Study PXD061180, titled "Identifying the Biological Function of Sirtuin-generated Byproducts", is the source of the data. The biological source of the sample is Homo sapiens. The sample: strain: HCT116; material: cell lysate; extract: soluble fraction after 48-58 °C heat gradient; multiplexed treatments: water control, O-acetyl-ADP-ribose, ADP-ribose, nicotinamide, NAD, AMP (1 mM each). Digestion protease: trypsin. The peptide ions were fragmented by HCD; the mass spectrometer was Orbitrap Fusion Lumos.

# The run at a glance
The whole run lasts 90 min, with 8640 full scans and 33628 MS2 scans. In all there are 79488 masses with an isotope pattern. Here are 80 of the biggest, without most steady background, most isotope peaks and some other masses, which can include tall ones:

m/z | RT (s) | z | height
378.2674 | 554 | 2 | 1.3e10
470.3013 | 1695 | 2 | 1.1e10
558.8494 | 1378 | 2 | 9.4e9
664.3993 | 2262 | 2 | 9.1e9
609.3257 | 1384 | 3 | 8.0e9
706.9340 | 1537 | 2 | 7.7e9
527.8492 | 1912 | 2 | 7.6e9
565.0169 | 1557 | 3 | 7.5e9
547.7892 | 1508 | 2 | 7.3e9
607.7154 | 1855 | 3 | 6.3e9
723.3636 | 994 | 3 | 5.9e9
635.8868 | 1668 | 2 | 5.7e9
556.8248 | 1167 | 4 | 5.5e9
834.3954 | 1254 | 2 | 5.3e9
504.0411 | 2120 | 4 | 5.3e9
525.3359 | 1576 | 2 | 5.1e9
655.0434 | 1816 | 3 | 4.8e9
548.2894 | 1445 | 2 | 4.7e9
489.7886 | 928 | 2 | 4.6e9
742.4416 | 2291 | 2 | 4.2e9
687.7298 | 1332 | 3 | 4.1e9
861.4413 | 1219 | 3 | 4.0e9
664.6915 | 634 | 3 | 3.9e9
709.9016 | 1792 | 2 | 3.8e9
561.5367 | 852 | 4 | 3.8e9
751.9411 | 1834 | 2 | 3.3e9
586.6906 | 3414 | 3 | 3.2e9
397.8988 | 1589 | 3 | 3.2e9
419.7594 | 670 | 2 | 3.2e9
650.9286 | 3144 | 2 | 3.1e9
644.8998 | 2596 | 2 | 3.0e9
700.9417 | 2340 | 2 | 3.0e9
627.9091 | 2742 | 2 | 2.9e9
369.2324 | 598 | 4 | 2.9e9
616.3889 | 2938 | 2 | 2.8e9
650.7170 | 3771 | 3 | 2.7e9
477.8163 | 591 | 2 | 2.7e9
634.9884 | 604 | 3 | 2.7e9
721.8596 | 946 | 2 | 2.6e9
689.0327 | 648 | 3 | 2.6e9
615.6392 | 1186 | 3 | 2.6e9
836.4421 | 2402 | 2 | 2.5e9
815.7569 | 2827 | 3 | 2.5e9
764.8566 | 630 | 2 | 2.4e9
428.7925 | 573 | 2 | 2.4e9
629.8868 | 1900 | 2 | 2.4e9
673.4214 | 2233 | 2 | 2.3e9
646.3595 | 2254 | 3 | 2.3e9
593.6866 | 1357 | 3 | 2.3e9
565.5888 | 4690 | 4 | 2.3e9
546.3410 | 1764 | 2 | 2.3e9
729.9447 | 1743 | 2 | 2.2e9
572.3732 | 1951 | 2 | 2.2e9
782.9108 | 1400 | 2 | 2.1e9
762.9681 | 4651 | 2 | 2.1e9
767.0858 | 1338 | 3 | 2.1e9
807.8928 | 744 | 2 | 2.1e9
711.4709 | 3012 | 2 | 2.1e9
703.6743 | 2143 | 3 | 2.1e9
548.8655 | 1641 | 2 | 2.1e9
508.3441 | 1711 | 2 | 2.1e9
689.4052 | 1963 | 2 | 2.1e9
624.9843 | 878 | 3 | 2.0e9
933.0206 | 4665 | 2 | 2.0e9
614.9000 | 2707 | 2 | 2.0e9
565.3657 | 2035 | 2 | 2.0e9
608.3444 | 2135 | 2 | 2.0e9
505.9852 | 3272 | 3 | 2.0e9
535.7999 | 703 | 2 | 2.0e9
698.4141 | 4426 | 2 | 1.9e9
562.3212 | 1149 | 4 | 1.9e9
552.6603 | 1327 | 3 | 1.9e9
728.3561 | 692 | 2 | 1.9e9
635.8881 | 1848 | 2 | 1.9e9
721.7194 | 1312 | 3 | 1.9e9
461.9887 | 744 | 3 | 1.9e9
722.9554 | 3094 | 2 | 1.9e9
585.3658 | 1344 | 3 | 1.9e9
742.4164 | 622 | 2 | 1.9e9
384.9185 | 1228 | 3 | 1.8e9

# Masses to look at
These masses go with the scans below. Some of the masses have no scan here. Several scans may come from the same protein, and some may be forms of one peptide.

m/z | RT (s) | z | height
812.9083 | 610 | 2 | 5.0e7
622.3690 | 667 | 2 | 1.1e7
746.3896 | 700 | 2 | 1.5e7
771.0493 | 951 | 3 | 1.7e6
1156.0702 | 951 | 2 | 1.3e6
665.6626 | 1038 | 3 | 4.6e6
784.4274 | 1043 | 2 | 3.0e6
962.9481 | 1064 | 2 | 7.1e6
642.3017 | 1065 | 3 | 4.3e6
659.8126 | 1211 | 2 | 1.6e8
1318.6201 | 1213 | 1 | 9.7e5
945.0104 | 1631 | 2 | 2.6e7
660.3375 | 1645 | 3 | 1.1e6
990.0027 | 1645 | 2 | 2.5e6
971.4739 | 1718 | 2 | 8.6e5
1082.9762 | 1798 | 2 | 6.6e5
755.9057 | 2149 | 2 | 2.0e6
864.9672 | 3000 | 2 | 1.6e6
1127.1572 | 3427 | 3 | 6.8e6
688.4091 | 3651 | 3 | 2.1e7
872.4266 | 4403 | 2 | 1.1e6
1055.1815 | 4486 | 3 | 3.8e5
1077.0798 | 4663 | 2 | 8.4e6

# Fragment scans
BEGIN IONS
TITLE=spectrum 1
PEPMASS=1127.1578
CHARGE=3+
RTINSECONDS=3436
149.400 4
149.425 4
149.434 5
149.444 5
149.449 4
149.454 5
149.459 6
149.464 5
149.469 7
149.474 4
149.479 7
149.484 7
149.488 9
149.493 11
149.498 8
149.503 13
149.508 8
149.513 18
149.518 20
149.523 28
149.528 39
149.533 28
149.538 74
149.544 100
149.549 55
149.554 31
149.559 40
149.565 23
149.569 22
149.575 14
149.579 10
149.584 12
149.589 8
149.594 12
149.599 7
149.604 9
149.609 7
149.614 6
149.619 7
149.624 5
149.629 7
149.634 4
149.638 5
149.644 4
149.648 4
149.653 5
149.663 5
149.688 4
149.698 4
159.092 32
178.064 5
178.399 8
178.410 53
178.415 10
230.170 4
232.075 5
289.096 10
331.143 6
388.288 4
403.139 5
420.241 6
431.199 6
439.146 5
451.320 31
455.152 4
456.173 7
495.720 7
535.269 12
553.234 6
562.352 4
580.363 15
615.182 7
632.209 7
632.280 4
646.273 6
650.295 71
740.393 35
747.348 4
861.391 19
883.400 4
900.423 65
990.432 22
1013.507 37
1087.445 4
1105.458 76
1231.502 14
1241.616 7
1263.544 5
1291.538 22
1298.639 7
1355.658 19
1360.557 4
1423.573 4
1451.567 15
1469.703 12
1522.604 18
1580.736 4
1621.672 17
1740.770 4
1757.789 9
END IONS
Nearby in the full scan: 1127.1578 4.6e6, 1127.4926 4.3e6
Peak assignments: 451.32 (y1); 580.36 (y2); 740.39 (y3); 900.42 (y4); 1013.51 (y5); 1241.62 (y7); 1298.64 (y8); 1355.66 (y9); 1469.70 (y10); 1757.79 (y12); 420.24 (b1); 535.27 (b2); 650.30 (b3); 747.35 (b4); 861.39 (b5); 990.43 (b6); 1105.46 (b7); 1291.54 (b8); 1451.57 (b9); 1522.60 (b10); 1621.67 (b11); 562.35 (y2-H2O); 883.40 (y4-NH3); 1580.74 (y11-NH3); 1740.77 (y12-NH3); 632.28 (b3-H2O); 1087.45 (b7-H2O); 1263.54 (a8); 1423.57 (a9); 331.14 (int. C(+57.02)AV); 403.14 (int. C(+57.02)QN); 456.17 (int. DPNE); 159.09 (immonium W)
Top candidate: (+304.21)-DDDPNEDWC(+57.02)AVC(+57.02)QNGGDLLC(+57.02)C(+57.02)EK(+304.21) via the M+1 peak
Est. probability: 98%
From: E3 ubiquitin-protein ligase TRIM33 (TRIM33, Q9UPN9)

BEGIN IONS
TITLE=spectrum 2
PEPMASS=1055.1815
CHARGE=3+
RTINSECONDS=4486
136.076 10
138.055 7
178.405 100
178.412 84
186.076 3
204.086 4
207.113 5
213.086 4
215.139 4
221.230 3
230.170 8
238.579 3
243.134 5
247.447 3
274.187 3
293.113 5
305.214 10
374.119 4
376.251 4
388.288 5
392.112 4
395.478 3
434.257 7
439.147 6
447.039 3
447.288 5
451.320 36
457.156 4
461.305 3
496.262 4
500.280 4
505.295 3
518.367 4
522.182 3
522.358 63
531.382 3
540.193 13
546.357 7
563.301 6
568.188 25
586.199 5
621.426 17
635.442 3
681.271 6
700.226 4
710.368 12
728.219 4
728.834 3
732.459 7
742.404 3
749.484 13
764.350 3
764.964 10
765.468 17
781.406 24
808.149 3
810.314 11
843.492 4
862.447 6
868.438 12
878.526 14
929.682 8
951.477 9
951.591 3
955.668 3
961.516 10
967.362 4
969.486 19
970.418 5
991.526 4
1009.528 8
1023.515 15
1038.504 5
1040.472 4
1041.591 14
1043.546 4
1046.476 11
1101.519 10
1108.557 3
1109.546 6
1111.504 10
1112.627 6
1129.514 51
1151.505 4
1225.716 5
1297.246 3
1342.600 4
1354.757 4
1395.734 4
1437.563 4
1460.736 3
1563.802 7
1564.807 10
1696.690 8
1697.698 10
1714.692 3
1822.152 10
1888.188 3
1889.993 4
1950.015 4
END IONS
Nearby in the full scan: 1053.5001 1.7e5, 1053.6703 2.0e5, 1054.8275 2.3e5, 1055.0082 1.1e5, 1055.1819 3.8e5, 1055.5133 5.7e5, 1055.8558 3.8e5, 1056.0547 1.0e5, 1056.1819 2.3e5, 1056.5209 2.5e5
Peak assignments: none made
Top candidate: no confident match

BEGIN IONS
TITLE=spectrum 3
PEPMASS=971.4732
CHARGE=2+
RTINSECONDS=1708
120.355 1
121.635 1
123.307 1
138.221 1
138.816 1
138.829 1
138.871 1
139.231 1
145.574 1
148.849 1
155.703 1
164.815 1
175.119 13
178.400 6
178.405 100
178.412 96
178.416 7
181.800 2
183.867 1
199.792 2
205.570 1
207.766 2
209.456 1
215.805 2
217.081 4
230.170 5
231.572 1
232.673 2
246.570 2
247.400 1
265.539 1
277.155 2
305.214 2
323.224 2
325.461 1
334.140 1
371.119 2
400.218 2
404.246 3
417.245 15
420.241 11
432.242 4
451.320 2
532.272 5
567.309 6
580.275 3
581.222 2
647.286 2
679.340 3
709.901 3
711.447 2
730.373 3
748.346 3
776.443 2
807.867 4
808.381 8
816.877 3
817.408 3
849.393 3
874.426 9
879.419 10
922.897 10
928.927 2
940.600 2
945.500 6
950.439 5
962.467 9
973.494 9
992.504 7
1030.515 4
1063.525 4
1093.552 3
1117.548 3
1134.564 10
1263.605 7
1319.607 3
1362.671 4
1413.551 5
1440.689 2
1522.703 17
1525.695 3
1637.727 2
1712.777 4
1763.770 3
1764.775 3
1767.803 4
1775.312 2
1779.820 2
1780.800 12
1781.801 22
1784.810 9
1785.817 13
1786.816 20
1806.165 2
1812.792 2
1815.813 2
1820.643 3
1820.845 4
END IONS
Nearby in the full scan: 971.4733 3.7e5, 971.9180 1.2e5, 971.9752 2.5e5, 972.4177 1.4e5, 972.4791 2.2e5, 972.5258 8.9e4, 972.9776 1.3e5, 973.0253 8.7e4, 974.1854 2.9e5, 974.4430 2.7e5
Peak assignments: 175.12 (y1); 417.25 (y3); 532.27 (y4); 748.35 (y6); 849.39 (y7); 950.44 (y8); 1063.53 (y9); 1134.56 (y10); 1263.61 (y11); 1362.67 (y12); 1522.70 (y13); 420.24 (b1); 580.28 (b2); 679.34 (b3); 808.38 (b4); 879.42 (b5); 992.50 (b6); 1093.55 (b7); 1525.70 (b11); 400.22 (y3-NH3); 962.47 (precursor-H2O++); 305.21 (tag ion)
Top candidate: (+304.21)-DC(+57.02)VEALTTSEDIER
Est. probability: 99%
From: Telomere length regulation protein TEL2 homolog (TELO2, Q9Y4R8)

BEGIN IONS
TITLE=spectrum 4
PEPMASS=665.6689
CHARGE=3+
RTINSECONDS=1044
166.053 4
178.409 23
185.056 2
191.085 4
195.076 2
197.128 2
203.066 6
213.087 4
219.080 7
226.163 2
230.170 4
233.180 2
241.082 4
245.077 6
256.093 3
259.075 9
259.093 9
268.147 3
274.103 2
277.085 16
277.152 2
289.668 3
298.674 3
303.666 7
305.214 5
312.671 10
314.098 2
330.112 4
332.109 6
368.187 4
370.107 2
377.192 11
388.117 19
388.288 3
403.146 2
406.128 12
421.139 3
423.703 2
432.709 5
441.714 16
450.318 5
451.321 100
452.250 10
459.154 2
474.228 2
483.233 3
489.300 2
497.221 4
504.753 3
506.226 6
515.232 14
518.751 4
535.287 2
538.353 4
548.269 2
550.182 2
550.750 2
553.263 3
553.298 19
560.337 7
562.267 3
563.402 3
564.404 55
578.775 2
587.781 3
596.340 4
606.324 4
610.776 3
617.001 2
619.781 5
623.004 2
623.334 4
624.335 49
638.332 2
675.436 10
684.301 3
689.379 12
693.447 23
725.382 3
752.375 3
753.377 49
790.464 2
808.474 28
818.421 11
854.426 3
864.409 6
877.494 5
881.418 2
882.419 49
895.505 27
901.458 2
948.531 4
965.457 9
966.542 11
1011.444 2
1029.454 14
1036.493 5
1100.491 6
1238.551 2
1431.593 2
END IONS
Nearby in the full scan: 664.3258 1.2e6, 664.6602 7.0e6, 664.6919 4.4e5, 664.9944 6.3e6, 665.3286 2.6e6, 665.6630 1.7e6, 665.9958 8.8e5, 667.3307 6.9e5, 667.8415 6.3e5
Peak assignments: 451.32 (y1); 226.16 (y1++); 564.40 (y2); 693.45 (y3); 808.47 (y4); 895.51 (y5); 966.54 (y6); 452.25 (b1); 553.30 (b2); 624.34 (b3); 753.38 (b4); 882.42 (b5); 1029.45 (b6); 1100.49 (b7); 1431.59 (b10); 675.44 (y3-H2O); 790.46 (y4-H2O); 877.49 (y5-H2O); 948.53 (y6-H2O); 489.30 (b2-CH4SO); 535.29 (b2-H2O); 560.34 (b3-CH4SO); 606.32 (b3-H2O); 689.38 (b4-CH4SO); 818.42 (b5-CH4SO); 864.41 (b5-H2O); 965.46 (b6-CH4SO); 1011.44 (b6-H2O); 1036.49 (b7-CH4SO); 1238.55 (b9-CH4SO); 596.34 (a3); 725.38 (a4); 854.43 (a5); 185.06 (int. SD-H2O); 191.09 (int. M(+15.99)A-CO); 203.07 (int. SD); 219.08 (int. M(+15.99)A); 241.08 (int. EE-H2O); 245.08 (int. DE); 256.09 (int. ASD-H2O); 259.08 (int. EM(+15.99)-H2O); 259.09 (int. EE); 274.10 (int. ASD); 277.09 (int. EM(+15.99)); 314.10 (int. SDE-H2O); 332.11 (int. SDE); 388.12 (int. EEM(+15.99)-H2O); 403.15 (int. ASDE); 406.13 (int. EEM(+15.99)); 421.14 (int. M(+15.99)ASD); 305.21 (tag ion)
Top candidate: (+304.21)-M(+15.99)TAEEM(+15.99)ASDELK(+304.21)
Est. probability: 99%
From: Transcription elongation factor A protein 1 (TCEA1, P23193)

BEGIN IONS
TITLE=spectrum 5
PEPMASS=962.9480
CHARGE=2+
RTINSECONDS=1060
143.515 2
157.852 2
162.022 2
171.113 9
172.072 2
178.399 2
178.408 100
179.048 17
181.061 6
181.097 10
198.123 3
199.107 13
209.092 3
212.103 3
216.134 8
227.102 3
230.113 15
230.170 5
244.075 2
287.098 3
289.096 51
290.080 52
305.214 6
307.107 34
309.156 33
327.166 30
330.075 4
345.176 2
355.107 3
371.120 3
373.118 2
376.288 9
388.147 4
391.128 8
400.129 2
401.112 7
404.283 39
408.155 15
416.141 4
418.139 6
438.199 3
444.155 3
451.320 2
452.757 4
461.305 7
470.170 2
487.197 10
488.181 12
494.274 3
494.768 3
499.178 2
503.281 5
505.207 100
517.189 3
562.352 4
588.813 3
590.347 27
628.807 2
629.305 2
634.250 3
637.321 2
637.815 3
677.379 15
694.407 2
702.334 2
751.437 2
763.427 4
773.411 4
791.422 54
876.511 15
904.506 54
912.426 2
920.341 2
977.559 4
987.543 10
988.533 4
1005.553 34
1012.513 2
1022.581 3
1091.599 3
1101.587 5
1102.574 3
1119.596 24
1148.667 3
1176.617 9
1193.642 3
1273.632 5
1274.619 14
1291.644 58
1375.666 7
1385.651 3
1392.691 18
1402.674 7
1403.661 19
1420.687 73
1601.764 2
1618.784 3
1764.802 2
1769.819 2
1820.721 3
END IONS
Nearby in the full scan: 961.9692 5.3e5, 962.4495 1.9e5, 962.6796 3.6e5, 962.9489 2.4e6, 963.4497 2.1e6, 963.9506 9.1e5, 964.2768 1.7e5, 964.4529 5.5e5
Peak assignments: 179.05 (y1); 307.11 (y2); 408.16 (y3); 505.21 (y4); 634.25 (y5); 920.34 (y8); 404.28 (b1); 461.31 (b2); 590.35 (b3); 677.38 (b4); 791.42 (b5); 904.51 (b6); 1005.55 (b7); 1119.60 (b8); 1176.62 (b9); 1291.64 (b10); 1420.69 (b11); 1618.78 (b13); 289.10 (y2-H2O); 290.08 (y2-NH3); 391.13 (y3-NH3); 487.20 (y4-H2O); 488.18 (y4-NH3); 773.41 (b5-H2O); 987.54 (b7-H2O); 988.53 (b7-NH3); 1101.59 (b8-H2O); 1102.57 (b8-NH3); 1273.63 (b10-H2O); 1274.62 (b10-NH3); 1402.67 (b11-H2O); 1403.66 (b11-NH3); 1601.76 (b13-NH3); 376.29 (a1); 562.35 (a3); 763.43 (a5); 876.51 (a6); 977.56 (a7); 1091.60 (a8); 1392.69 (a11); 171.11 (int. PT-CO); 172.07 (int. NG); 181.10 (int. PT-H2O); 199.11 (int. PT); 209.09 (int. EP-H2O); 212.10 (int. TQ-H2O); 227.10 (int. EP); 230.11 (int. TQ); 287.10 (int. NGD); 309.16 (int. PTQ-H2O); 327.17 (int. PTQ); 388.15 (int. GESN); 416.14 (int. NGDE); 305.21 (tag ion)
Top candidate: (+304.21)-VGESNLTNGDEPTQC(+57.02)
Est. probability: 99%
From: MMS19 nucleotide excision repair protein homolog (MMS19, Q96T76)

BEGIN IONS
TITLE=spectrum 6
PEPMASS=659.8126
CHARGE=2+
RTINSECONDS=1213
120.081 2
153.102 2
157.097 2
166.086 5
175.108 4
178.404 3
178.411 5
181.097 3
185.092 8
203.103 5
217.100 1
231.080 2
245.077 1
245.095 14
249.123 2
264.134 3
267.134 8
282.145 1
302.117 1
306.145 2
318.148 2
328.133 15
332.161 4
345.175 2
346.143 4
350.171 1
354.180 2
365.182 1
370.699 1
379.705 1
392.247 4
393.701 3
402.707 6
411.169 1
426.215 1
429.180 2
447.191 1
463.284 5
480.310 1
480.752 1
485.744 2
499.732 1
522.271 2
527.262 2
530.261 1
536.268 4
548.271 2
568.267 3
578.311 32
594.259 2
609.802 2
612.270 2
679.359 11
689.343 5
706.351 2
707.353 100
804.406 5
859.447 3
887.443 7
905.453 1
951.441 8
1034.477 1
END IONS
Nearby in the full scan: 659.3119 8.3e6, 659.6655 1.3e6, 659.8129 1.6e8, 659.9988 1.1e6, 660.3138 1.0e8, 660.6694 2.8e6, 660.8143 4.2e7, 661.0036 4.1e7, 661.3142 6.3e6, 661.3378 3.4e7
Peak assignments: 166.09 (y1); 267.13 (y2); 612.27 (y5); 392.25 (b1); 463.28 (b2); 578.31 (b3); 707.35 (b4); 804.41 (b5); 951.44 (b6); 249.12 (y2-H2O); 350.17 (y3-H2O); 548.27 (y5-CH4SO); 594.26 (y5-H2O); 689.34 (b4-H2O); 887.44 (b6-CH4SO); 1034.48 (b7-H2O); 679.36 (a4); 175.11 (int. TT-CO); 185.09 (int. TT-H2O); 203.10 (int. TT); 217.10 (int. PM(+15.99)-CO); 245.08 (int. DE); 245.10 (int. PM(+15.99)); 328.13 (int. PM(+15.99)T-H2O); 346.14 (int. PM(+15.99)T); 447.19 (int. PM(+15.99)TT); 120.08 (immonium F)
Top candidate: (+304.21)-SADEPM(+15.99)TTF
Est. probability: 99%
From: Transcription elongation factor A protein 1 (TCEA1, P23193) (or a close relative)

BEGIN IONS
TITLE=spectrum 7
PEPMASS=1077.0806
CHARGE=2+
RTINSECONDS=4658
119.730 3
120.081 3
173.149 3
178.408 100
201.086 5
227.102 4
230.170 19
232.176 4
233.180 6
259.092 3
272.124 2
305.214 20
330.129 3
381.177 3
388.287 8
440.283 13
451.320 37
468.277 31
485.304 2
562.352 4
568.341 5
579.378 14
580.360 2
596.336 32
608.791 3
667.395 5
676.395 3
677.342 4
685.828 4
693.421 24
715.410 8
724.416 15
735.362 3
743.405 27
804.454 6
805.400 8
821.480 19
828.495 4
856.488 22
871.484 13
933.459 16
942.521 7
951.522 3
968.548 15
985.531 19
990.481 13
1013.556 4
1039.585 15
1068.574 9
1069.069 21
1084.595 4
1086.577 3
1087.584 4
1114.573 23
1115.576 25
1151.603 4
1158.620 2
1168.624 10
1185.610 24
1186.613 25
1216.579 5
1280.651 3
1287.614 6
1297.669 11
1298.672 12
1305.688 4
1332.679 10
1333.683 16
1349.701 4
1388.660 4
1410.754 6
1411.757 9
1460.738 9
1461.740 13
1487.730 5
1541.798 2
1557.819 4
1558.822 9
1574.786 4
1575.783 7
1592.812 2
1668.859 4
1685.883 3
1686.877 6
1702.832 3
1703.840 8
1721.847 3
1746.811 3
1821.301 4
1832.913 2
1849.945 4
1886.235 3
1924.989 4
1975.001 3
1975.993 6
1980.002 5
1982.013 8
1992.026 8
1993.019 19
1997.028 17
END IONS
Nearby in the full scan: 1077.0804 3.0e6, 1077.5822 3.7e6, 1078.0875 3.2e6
Peak assignments: 451.32 (y1); 579.38 (y2); 693.42 (y3); 821.48 (y4); 968.55 (y5); 1039.59 (y6); 1168.62 (y7); 1297.67 (y8); 1410.75 (y9); 1557.82 (y10); 1685.88 (y11); 468.28 (b1); 596.34 (b2); 743.41 (b3); 856.49 (b4); 985.53 (b5); 1114.57 (b6); 1185.61 (b7); 1332.68 (b8); 1460.74 (b9); 1574.79 (b10); 1702.83 (b11); 562.35 (y2-NH3); 676.40 (y3-NH3); 804.45 (y4-NH3); 951.52 (y5-NH3); 1151.60 (y7-NH3); 1280.65 (y8-NH3); 1668.86 (y11-NH3); 440.28 (a1); 568.34 (a2); 715.41 (a3); 828.50 (a4); 1086.58 (a6); 1068.57 (precursor-NH3++); 201.09 (int. EA); 259.09 (int. EE); 330.13 (int. EEA); 120.08 (immonium F); 305.21 (tag ion); 1069.07 (precursor-NH3++ 13C); 1115.58 (b6 13C); 1186.61 (b7 13C); 1298.67 (y8 13C); 1333.68 (b8 13C); 1411.76 (y9 13C); 1461.74 (b9 13C)
Top candidate: (+304.21)-YQFIEEAFQNQK(+304.21)
Est. probability: 85%
Also possible: (+304.21)-YQFLEEAFQNQK(+304.21) (15%)
These differ only by I and L, which have the same mass.
From: E3 ubiquitin-protein ligase TRIM33 (TRIM33, Q9UPN9) (or a close relative)

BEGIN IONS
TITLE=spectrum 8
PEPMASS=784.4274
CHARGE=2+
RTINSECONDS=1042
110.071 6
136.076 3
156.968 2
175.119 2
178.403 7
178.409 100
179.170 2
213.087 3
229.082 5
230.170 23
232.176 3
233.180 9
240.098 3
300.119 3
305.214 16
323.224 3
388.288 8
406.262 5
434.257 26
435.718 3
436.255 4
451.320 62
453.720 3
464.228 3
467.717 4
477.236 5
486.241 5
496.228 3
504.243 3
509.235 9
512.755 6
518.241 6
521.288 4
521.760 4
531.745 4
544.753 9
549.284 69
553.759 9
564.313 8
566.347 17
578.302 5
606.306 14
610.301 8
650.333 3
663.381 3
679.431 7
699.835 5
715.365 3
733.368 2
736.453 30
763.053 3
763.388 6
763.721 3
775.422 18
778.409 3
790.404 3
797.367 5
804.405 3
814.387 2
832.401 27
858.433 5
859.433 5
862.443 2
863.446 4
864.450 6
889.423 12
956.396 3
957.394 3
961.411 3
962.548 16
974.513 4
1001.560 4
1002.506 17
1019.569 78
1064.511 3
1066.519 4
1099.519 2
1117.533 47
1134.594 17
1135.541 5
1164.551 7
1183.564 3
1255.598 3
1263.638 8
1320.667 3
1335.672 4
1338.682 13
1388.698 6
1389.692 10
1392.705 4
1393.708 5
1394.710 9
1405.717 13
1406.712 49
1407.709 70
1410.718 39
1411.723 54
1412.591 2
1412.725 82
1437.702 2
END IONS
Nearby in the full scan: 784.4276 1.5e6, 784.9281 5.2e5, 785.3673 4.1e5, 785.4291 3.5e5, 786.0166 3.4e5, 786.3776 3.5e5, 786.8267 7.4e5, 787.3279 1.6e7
Peak assignments: 451.32 (y1); 566.35 (y2); 679.43 (y3); 736.45 (y4); 962.55 (y6); 1019.57 (y7); 1134.59 (y8); 434.26 (b1); 549.28 (b2); 606.31 (b3); 832.40 (b5); 889.42 (b6); 1002.51 (b7); 1117.53 (b8); 1001.56 (y7-H2O); 814.39 (b5-H2O); 1099.52 (b8-H2O); 406.26 (a1); 521.29 (a2); 804.41 (a5); 974.51 (a7); 775.42 (precursor-H2O++); 305.21 (tag ion)
Top candidate: (+304.21)-EDGPEGLDK(+304.21)
Est. probability: 99%
From: Transcriptional enhancer factor TEF-5 (TEAD3, Q99594)

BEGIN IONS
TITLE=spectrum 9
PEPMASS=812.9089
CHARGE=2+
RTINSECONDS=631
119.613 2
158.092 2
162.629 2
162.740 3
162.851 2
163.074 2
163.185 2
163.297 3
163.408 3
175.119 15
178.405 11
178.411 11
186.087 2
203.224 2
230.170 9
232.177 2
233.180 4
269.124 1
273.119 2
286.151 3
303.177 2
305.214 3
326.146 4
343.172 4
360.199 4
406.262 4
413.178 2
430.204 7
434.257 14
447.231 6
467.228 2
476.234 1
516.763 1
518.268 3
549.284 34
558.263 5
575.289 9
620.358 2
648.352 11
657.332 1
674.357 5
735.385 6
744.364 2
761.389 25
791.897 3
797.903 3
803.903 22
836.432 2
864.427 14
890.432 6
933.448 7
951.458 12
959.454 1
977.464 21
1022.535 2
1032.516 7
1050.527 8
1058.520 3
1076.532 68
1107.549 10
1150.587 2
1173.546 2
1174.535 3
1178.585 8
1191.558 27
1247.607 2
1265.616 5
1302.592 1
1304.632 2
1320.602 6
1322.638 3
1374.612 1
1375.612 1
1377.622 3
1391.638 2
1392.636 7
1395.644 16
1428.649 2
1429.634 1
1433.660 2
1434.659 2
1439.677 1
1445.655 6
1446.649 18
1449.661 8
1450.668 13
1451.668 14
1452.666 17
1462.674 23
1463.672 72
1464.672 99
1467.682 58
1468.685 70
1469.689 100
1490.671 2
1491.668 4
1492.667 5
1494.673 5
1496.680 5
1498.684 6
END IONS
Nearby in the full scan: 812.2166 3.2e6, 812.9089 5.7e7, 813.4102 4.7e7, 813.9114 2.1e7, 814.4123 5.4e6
Peak assignments: 175.12 (y1); 303.18 (y2); 360.20 (y3); 447.23 (y4); 518.27 (y5); 575.29 (y6); 674.36 (y7); 761.39 (y8); 890.43 (y9); 977.46 (y10); 1076.53 (y11); 1191.56 (y12); 434.26 (b1); 549.28 (b2); 648.35 (b3); 735.39 (b4); 864.43 (b5); 951.46 (b6); 1050.53 (b7); 1107.55 (b8); 1178.59 (b9); 1265.62 (b10); 1322.64 (b11); 158.09 (y1-NH3); 286.15 (y2-NH3); 343.17 (y3-NH3); 430.20 (y4-NH3); 558.26 (y6-NH3); 657.33 (y7-NH3); 744.36 (y8-NH3); 959.45 (y10-H2O); 1058.52 (y11-H2O); 1173.55 (y12-H2O); 1174.54 (y12-NH3); 933.45 (b6-H2O); 1032.52 (b7-H2O); 1247.61 (b10-H2O); 1304.63 (b11-H2O); 1433.66 (b12-NH3); 406.26 (a1); 620.36 (a3); 836.43 (a5); 1022.54 (a7); 1150.59 (a9); 803.90 (precursor-H2O++); 273.12 (int. SGQ); 305.21 (tag ion); 1434.66 (b12-NH3 13C)
Top candidate: (+304.21)-EDVSESVGASGQR
Est. probability: 99%
From: E3 ubiquitin-protein ligase TRIM33 (TRIM33, Q9UPN9)

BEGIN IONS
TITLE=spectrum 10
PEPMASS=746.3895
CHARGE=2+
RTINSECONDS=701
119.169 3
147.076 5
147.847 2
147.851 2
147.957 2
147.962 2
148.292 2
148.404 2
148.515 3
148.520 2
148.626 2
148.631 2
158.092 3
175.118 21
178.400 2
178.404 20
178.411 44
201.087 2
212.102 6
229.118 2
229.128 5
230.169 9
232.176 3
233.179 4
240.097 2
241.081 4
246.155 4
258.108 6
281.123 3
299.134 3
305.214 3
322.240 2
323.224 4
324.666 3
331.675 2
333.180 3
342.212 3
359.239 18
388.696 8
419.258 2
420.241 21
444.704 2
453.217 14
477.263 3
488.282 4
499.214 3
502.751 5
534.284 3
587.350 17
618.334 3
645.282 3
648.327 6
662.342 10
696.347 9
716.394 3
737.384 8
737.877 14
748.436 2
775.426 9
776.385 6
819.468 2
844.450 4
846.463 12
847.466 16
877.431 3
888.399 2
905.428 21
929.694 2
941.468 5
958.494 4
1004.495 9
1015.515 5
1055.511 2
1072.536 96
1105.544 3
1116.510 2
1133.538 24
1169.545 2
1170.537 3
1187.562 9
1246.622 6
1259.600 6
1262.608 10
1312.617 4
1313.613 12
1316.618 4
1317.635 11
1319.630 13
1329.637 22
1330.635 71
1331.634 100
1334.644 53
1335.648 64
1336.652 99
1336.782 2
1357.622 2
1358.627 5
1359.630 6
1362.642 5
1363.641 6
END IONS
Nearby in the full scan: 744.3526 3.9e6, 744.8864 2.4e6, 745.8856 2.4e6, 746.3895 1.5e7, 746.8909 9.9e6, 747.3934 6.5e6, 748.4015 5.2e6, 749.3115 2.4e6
Peak assignments: 175.12 (y1); 246.16 (y2); 359.24 (y3); 488.28 (y4); 587.35 (y5); 716.39 (y6); 844.45 (y7); 958.49 (y8); 1015.52 (y9); 1072.54 (y10); 420.24 (b1); 477.26 (b2); 534.28 (b3); 648.33 (b4); 776.39 (b5); 905.43 (b6); 1004.50 (b7); 1133.54 (b8); 1246.62 (b9); 158.09 (y1-NH3); 229.13 (y2-NH3); 342.21 (y3-NH3); 941.47 (y8-NH3); 1055.51 (y10-NH3); 888.40 (b6-NH3); 1116.51 (b8-NH3); 877.43 (a6); 1105.54 (a8); 737.38 (precursor-H2O++); 737.88 (precursor-NH3++); 305.21 (tag ion)
Top candidate: (+304.21)-DGGNQEVEIAR
Est. probability: 99%
From: cAMP-dependent protein kinase type II-alpha regulatory subunit (PRKAR2A, P13861)

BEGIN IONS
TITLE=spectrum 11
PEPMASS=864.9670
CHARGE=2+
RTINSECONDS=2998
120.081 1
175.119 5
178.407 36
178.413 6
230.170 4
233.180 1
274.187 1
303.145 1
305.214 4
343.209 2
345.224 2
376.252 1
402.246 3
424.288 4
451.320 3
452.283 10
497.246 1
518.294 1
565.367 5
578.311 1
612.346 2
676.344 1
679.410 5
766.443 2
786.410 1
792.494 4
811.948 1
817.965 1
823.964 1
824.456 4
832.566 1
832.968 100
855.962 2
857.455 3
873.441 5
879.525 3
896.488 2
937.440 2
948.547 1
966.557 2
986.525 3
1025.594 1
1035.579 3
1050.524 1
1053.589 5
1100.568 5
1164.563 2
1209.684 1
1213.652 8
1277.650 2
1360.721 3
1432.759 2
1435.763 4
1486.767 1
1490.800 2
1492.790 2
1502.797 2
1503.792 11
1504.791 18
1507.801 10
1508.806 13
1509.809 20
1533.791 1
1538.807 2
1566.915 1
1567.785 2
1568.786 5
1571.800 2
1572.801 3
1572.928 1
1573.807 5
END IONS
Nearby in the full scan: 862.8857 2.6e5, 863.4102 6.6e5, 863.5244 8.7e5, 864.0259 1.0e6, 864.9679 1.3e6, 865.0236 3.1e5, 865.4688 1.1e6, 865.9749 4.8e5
Peak assignments: 175.12 (y1); 274.19 (y2); 345.22 (y3); 676.34 (y6); 937.44 (y9); 1050.52 (y10); 1164.56 (y11); 1277.65 (y12); 452.28 (b1); 565.37 (b2); 679.41 (b3); 792.49 (b4); 879.53 (b5); 966.56 (b6); 1053.59 (b7); 612.35 (y6-CH4SO); 786.41 (y8-CH4SO); 873.44 (y9-CH4SO); 986.53 (y10-CH4SO); 1100.57 (y11-CH4SO); 1213.65 (y12-CH4SO); 948.55 (b6-H2O); 1035.58 (b7-H2O); 424.29 (a1); 1025.59 (a7); 832.97 (precursor-CH4SO++); 855.96 (precursor-H2O++); 120.08 (immonium F); 305.21 (tag ion)
Top candidate: (+304.21)-FLNLSSSPSM(+15.99)AVR
Est. probability: 99%
From: MMS19 nucleotide excision repair protein homolog (MMS19, Q96T76)

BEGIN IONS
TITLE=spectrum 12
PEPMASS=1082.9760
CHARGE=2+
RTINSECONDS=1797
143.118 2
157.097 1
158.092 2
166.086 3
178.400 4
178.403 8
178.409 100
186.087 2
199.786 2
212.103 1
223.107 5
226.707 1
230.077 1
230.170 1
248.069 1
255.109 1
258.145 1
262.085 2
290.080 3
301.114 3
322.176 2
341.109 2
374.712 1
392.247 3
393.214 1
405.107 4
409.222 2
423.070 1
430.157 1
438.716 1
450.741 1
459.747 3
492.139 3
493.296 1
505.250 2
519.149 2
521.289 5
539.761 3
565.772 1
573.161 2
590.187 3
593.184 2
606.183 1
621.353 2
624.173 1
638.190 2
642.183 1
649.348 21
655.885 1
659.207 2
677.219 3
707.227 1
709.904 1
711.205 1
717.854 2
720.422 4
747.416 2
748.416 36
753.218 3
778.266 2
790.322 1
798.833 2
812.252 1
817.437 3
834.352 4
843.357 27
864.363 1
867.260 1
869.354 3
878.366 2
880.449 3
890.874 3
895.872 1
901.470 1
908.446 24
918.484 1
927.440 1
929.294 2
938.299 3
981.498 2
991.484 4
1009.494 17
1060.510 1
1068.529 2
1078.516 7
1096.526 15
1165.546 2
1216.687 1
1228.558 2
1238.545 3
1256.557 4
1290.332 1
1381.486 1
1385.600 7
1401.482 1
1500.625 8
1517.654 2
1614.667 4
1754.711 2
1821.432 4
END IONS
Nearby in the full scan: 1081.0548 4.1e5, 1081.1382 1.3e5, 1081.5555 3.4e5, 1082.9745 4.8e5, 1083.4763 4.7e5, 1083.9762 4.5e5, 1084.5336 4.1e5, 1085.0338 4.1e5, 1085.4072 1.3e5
Peak assignments: 166.09 (y1); 223.11 (y2); 322.18 (y3); 393.21 (y4); 392.25 (b1); 521.29 (b2); 649.35 (b3); 748.42 (b4); 908.45 (b5); 1009.49 (b6); 1096.53 (b7); 1256.56 (b8); 1385.60 (b9); 1500.63 (b10); 1614.67 (b11); 991.48 (b6-H2O); 1078.52 (b7-H2O); 1238.55 (b8-H2O); 493.30 (a2); 621.35 (a3); 720.42 (a4); 880.45 (a5); 981.50 (a6); 1068.53 (a7); 1228.56 (a8); 258.15 (int. SAV); 301.11 (int. DNA); 405.11 (int. C(+57.02)ED); 430.16 (int. EDNA); 492.14 (int. SC(+57.02)ED); 519.15 (int. C(+57.02)EDN)
Top candidate: (+304.21)-SEQVC(+57.02)TSC(+57.02)EDNASAVGF
Est. probability: 99%
From: E3 ubiquitin-protein ligase TRIM33 (TRIM33, Q9UPN9)

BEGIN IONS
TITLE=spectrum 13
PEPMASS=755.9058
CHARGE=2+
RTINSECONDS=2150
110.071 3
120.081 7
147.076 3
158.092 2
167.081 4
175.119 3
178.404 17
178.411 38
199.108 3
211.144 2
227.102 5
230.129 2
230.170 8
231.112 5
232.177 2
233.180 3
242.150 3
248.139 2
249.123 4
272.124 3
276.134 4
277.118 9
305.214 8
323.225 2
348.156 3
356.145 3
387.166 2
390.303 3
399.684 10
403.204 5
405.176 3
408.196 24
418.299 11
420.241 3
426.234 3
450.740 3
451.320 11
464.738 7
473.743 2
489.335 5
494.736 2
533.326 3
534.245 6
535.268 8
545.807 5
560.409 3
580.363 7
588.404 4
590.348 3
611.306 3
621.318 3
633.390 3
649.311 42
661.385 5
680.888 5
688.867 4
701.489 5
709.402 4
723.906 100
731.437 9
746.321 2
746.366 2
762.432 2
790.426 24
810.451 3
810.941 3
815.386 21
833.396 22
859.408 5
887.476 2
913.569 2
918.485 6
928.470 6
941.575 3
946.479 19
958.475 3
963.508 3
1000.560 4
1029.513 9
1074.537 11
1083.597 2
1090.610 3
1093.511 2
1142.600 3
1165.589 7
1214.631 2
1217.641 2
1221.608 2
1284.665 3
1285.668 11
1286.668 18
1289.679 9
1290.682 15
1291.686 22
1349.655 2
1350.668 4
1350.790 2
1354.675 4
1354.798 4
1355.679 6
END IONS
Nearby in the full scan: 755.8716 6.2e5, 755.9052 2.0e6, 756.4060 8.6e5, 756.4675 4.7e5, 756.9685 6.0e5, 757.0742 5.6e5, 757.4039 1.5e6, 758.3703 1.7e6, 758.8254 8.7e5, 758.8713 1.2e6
Peak assignments: 175.12 (y1); 534.25 (y4); 1093.51 (y9); 418.30 (b1); 489.34 (b2); 588.40 (b3); 701.49 (b4); 158.09 (y1-NH3); 746.32 (y6-CH4SO); 859.41 (y7-CH4SO); 958.48 (y8-CH4SO); 1029.51 (y9-CH4SO); 913.57 (b6-CH4SO); 390.30 (a1); 560.41 (a3); 723.91 (precursor-CH4SO++); 305.21 (tag ion)
Top candidate: (+304.21)-LAVLM(+15.99)EAQC(+57.02)R
Est. probability: 90%
From: Telomere length regulation protein TEL2 homolog (TELO2, Q9Y4R8)

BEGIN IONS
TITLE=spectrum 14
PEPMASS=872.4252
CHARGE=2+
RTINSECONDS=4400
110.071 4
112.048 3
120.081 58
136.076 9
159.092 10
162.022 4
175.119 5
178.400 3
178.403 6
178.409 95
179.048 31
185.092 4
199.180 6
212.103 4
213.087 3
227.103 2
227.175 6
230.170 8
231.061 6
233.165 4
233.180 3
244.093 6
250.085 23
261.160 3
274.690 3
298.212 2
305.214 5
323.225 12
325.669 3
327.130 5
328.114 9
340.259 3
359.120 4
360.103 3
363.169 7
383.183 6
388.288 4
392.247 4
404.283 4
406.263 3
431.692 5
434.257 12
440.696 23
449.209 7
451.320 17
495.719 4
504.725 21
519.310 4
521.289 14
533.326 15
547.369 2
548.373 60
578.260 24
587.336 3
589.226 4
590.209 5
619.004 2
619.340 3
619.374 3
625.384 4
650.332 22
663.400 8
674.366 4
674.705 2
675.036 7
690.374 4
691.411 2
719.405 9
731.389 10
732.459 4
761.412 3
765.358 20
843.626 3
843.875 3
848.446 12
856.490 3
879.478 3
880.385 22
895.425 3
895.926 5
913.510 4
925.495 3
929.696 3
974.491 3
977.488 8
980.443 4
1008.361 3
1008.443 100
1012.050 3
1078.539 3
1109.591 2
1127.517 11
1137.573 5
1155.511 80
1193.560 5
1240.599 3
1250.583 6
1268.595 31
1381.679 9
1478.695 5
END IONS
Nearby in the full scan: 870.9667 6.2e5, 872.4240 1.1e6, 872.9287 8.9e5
Peak assignments: 179.05 (y1); 250.09 (y2); 363.17 (y3); 392.25 (b1); 521.29 (b2); 650.33 (b3); 765.36 (b4); 880.39 (b5); 1008.44 (b6); 1155.51 (b7); 1268.60 (b8); 1381.68 (b9); 1250.58 (b8-H2O); 980.44 (a6); 1127.52 (a7); 1240.60 (a8); 199.18 (int. II-CO); 227.18 (int. II); 231.06 (int. DD); 233.17 (int. FI-CO); 244.09 (int. DQ); 261.16 (int. FI); 298.21 (int. ILA); 340.26 (int. IIL); 359.12 (int. DDQ); 360.10 (int. EDD); 120.08 (immonium F); 305.21 (tag ion)
Top candidate: (+304.21)-SEEDDQFIILAC(+57.02)
Est. probability: 99%
From: Protein phosphatase 1A (PPM1A, P35813)

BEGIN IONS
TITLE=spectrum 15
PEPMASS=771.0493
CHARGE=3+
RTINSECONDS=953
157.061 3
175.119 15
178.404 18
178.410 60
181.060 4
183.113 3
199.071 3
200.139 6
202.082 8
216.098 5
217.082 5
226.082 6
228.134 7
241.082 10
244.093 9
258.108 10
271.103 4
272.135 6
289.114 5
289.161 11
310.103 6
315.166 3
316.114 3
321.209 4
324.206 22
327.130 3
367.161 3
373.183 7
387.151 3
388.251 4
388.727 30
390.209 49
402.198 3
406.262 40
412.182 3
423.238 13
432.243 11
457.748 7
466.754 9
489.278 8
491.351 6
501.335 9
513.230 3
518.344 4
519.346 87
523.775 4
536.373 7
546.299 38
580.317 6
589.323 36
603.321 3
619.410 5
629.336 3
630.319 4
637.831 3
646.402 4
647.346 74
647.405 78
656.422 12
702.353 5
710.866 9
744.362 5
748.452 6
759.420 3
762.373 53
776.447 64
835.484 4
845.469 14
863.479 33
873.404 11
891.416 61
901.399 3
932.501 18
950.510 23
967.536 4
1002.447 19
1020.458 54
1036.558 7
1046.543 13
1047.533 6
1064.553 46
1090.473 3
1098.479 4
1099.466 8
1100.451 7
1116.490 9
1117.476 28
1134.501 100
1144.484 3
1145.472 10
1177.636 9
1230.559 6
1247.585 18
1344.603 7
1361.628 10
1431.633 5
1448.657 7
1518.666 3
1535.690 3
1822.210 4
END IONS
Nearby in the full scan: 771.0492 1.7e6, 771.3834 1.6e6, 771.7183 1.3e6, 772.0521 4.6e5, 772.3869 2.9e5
Peak assignments: 175.12 (y1); 289.16 (y2); 390.21 (y3); 489.28 (y4); 546.30 (y5); 647.35 (y6); 762.37 (y7); 891.42 (y8); 1020.46 (y9); 1134.50 (y10); 1247.59 (y11); 1361.63 (y12); 1448.66 (y13); 1535.69 (y14); 406.26 (b1); 519.35 (b2); 647.41 (b3); 776.45 (b4); 863.48 (b5); 950.51 (b6); 1064.55 (b7); 1177.64 (b8); 272.14 (y2-NH3); 373.18 (y3-NH3); 629.34 (y6-H2O); 630.32 (y6-NH3); 744.36 (y7-H2O); 873.40 (y8-H2O); 1002.45 (y9-H2O); 1116.49 (y10-H2O); 1117.48 (y10-NH3); 1230.56 (y11-NH3); 1344.60 (y12-NH3); 1431.63 (y13-NH3); 1518.67 (y14-NH3); 501.34 (b2-H2O); 759.42 (b4-NH3); 845.47 (b5-H2O); 932.50 (b6-H2O); 1046.54 (b7-H2O); 1047.53 (b7-NH3); 491.35 (a2); 619.41 (a3); 748.45 (a4); 835.48 (a5); 1036.56 (a7); 199.07 (int. ES-H2O); 200.14 (int. NL-CO); 202.08 (int. SN); 216.10 (int. TN); 217.08 (int. ES); 226.08 (int. NE-H2O); 228.13 (int. NL); 244.09 (int. NE); 258.11 (int. QE); 271.10 (int. SSN-H2O); 289.11 (int. SSN); 315.17 (int. SNL); 402.20 (int. SSNL)
Top candidate: (+304.21)-TIQESSNLNEEDTGVTNR
Est. probability: 99%
From: Rho GTPase-activating protein 21 (ARHGAP21, Q5T5U3)

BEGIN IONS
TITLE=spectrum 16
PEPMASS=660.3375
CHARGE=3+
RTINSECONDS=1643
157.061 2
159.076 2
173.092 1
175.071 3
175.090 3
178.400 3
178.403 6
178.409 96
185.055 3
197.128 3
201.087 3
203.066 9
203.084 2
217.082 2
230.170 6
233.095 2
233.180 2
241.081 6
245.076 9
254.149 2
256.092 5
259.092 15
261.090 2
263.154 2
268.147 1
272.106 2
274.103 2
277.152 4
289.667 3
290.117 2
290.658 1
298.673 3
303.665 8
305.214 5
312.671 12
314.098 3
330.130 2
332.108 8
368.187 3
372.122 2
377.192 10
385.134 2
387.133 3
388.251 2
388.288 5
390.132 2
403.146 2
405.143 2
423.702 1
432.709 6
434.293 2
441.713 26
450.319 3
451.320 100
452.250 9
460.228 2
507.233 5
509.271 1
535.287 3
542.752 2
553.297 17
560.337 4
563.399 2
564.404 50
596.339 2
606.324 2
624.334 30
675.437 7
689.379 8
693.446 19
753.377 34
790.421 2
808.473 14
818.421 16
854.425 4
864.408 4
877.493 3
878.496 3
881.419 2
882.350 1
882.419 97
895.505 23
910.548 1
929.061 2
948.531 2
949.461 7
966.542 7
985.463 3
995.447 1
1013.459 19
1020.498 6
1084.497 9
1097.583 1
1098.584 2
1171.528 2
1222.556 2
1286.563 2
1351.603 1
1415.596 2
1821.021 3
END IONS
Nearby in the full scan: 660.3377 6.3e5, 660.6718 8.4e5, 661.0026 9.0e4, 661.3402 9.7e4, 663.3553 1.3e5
Relative to scan 4, the neutral mass is about 15.99 Da lighter. Recurring here: that scan's b4, b5, y1, y2, y3, y4, y5 and y6. Shifted by that mass: that scan's b6 to 1013.46, b7 to 1084.50, b10 to 1415.60.
Peak assignments: 451.32 (y1); 564.40 (y2); 693.45 (y3); 808.47 (y4); 895.51 (y5); 966.54 (y6); 1097.58 (y7); 452.25 (b1); 553.30 (b2); 624.33 (b3); 753.38 (b4); 882.42 (b5); 1013.46 (b6); 1084.50 (b7); 1171.53 (b8); 1286.56 (b9); 1415.60 (b10); 434.29 (y1-NH3); 675.44 (y3-H2O); 877.49 (y5-H2O); 948.53 (y6-H2O); 535.29 (b2-H2O); 560.34 (b3-CH4SO); 606.32 (b3-H2O); 689.38 (b4-CH4SO); 818.42 (b5-CH4SO); 864.41 (b5-H2O); 949.46 (b6-CH4SO); 995.45 (b6-H2O); 1020.50 (b7-CH4SO); 1222.56 (b9-CH4SO); 1351.60 (b10-CH4SO); 596.34 (a3); 854.43 (a5); 985.46 (a6); 159.08 (int. AS); 173.09 (int. TA); 175.07 (int. SD-CO); 175.09 (int. MA-CO); 185.06 (int. SD-H2O); 201.09 (int. AE); 203.07 (int. SD); 203.08 (int. MA); 217.08 (int. DE-CO); 233.10 (int. EM-CO); 241.08 (int. EE-H2O); 245.08 (int. DE); 256.09 (int. ASD-H2O); 259.09 (int. EE); 261.09 (int. EM); 272.11 (int. MAS-H2O); 274.10 (int. ASD); 290.12 (int. MAS); 314.10 (int. SDE-H2O); 330.13 (int. AEE); 332.11 (int. SDE); 372.12 (int. EEM-H2O); 390.13 (int. EEM); 403.15 (int. ASDE); 405.14 (int. MASD); 305.21 (tag ion); 878.50 (y5-H2O 13C); 1098.58 (y7 13C)
Top candidate: (+304.21)-M(+15.99)TAEEMASDELK(+304.21)
Est. probability: 99%
From: Transcription elongation factor A protein 1 (TCEA1, P23193)

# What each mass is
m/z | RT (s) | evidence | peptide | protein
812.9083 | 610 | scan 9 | (+304.21)-EDVSESVGASGQR | TRIM33
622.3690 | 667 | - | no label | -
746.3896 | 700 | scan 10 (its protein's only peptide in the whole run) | (+304.21)-DGGNQEVEIAR | PRKAR2A (rests on one peptide)
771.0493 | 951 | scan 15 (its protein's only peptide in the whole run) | (+304.21)-TIQESSNLNEEDTGVTNR | ARHGAP21 (rests on one peptide)
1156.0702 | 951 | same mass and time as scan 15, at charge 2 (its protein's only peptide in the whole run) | (+304.21)-TIQESSNLNEEDTGVTNR | ARHGAP21 (rests on one peptide)
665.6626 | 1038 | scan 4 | (+304.21)-M(+15.99)TAEEM(+15.99)ASDELK(+304.21) | TCEA1
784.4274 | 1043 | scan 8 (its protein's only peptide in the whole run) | (+304.21)-EDGPEGLDK(+304.21) | TEAD3 (rests on one peptide)
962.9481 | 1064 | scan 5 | (+304.21)-VGESNLTNGDEPTQC(+57.02) | MMS19
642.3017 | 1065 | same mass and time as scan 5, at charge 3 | (+304.21)-VGESNLTNGDEPTQC(+57.02) | MMS19
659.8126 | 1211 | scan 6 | (+304.21)-SADEPM(+15.99)TTF | TCEA1 (or a close relative)
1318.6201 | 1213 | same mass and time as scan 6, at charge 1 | (+304.21)-SADEPM(+15.99)TTF | TCEA1 (or a close relative)
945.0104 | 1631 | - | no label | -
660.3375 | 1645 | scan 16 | (+304.21)-M(+15.99)TAEEMASDELK(+304.21) | TCEA1
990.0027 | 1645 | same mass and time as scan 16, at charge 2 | (+304.21)-M(+15.99)TAEEMASDELK(+304.21) | TCEA1
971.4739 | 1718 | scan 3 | (+304.21)-DC(+57.02)VEALTTSEDIER | TELO2
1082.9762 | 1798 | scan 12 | (+304.21)-SEQVC(+57.02)TSC(+57.02)EDNASAVGF | TRIM33
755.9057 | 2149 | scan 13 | (+304.21)-LAVLM(+15.99)EAQC(+57.02)R | TELO2
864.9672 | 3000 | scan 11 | (+304.21)-FLNLSSSPSM(+15.99)AVR | MMS19
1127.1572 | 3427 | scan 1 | (+304.21)-DDDPNEDWC(+57.02)AVC(+57.02)QNGGDLLC(+57.02)C(+57.02)EK(+304.21) via the M+1 peak | TRIM33
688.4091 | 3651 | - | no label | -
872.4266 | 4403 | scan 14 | (+304.21)-SEEDDQFIILAC(+57.02) | PPM1A
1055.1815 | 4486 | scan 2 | no label | -
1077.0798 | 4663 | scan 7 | (+304.21)-YQFIEEAFQNQK(+304.21) | TRIM33 (or a close relative)

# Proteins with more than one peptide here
- Scans 1, 7, 9 and 12: 4 peptides of E3 ubiquitin-protein ligase TRIM33 (TRIM33, Q9UPN9). These scans cover residues 213-229, 260-272, 309-320 and 882-904 of its 1127 residues. 1 of the peptides could also come from a close relative.
- Scans 3 and 13: 2 peptides of Telomere length regulation protein TEL2 homolog (TELO2, Q9Y4R8). These scans cover residues 133-142 and 517-530 of its 837 residues.
- Scans 4, 6 and 16: 2 peptides of Transcription elongation factor A protein 1 (TCEA1, P23193). These scans cover residues 223-234 and 280-288 of its 301 residues. 1 of the peptides could also come from a close relative.
- Scans 5 and 11: 2 peptides of MMS19 nucleotide excision repair protein homolog (MMS19, Q96T76). These scans cover residues 535-549 and 959-971 of its 1030 residues.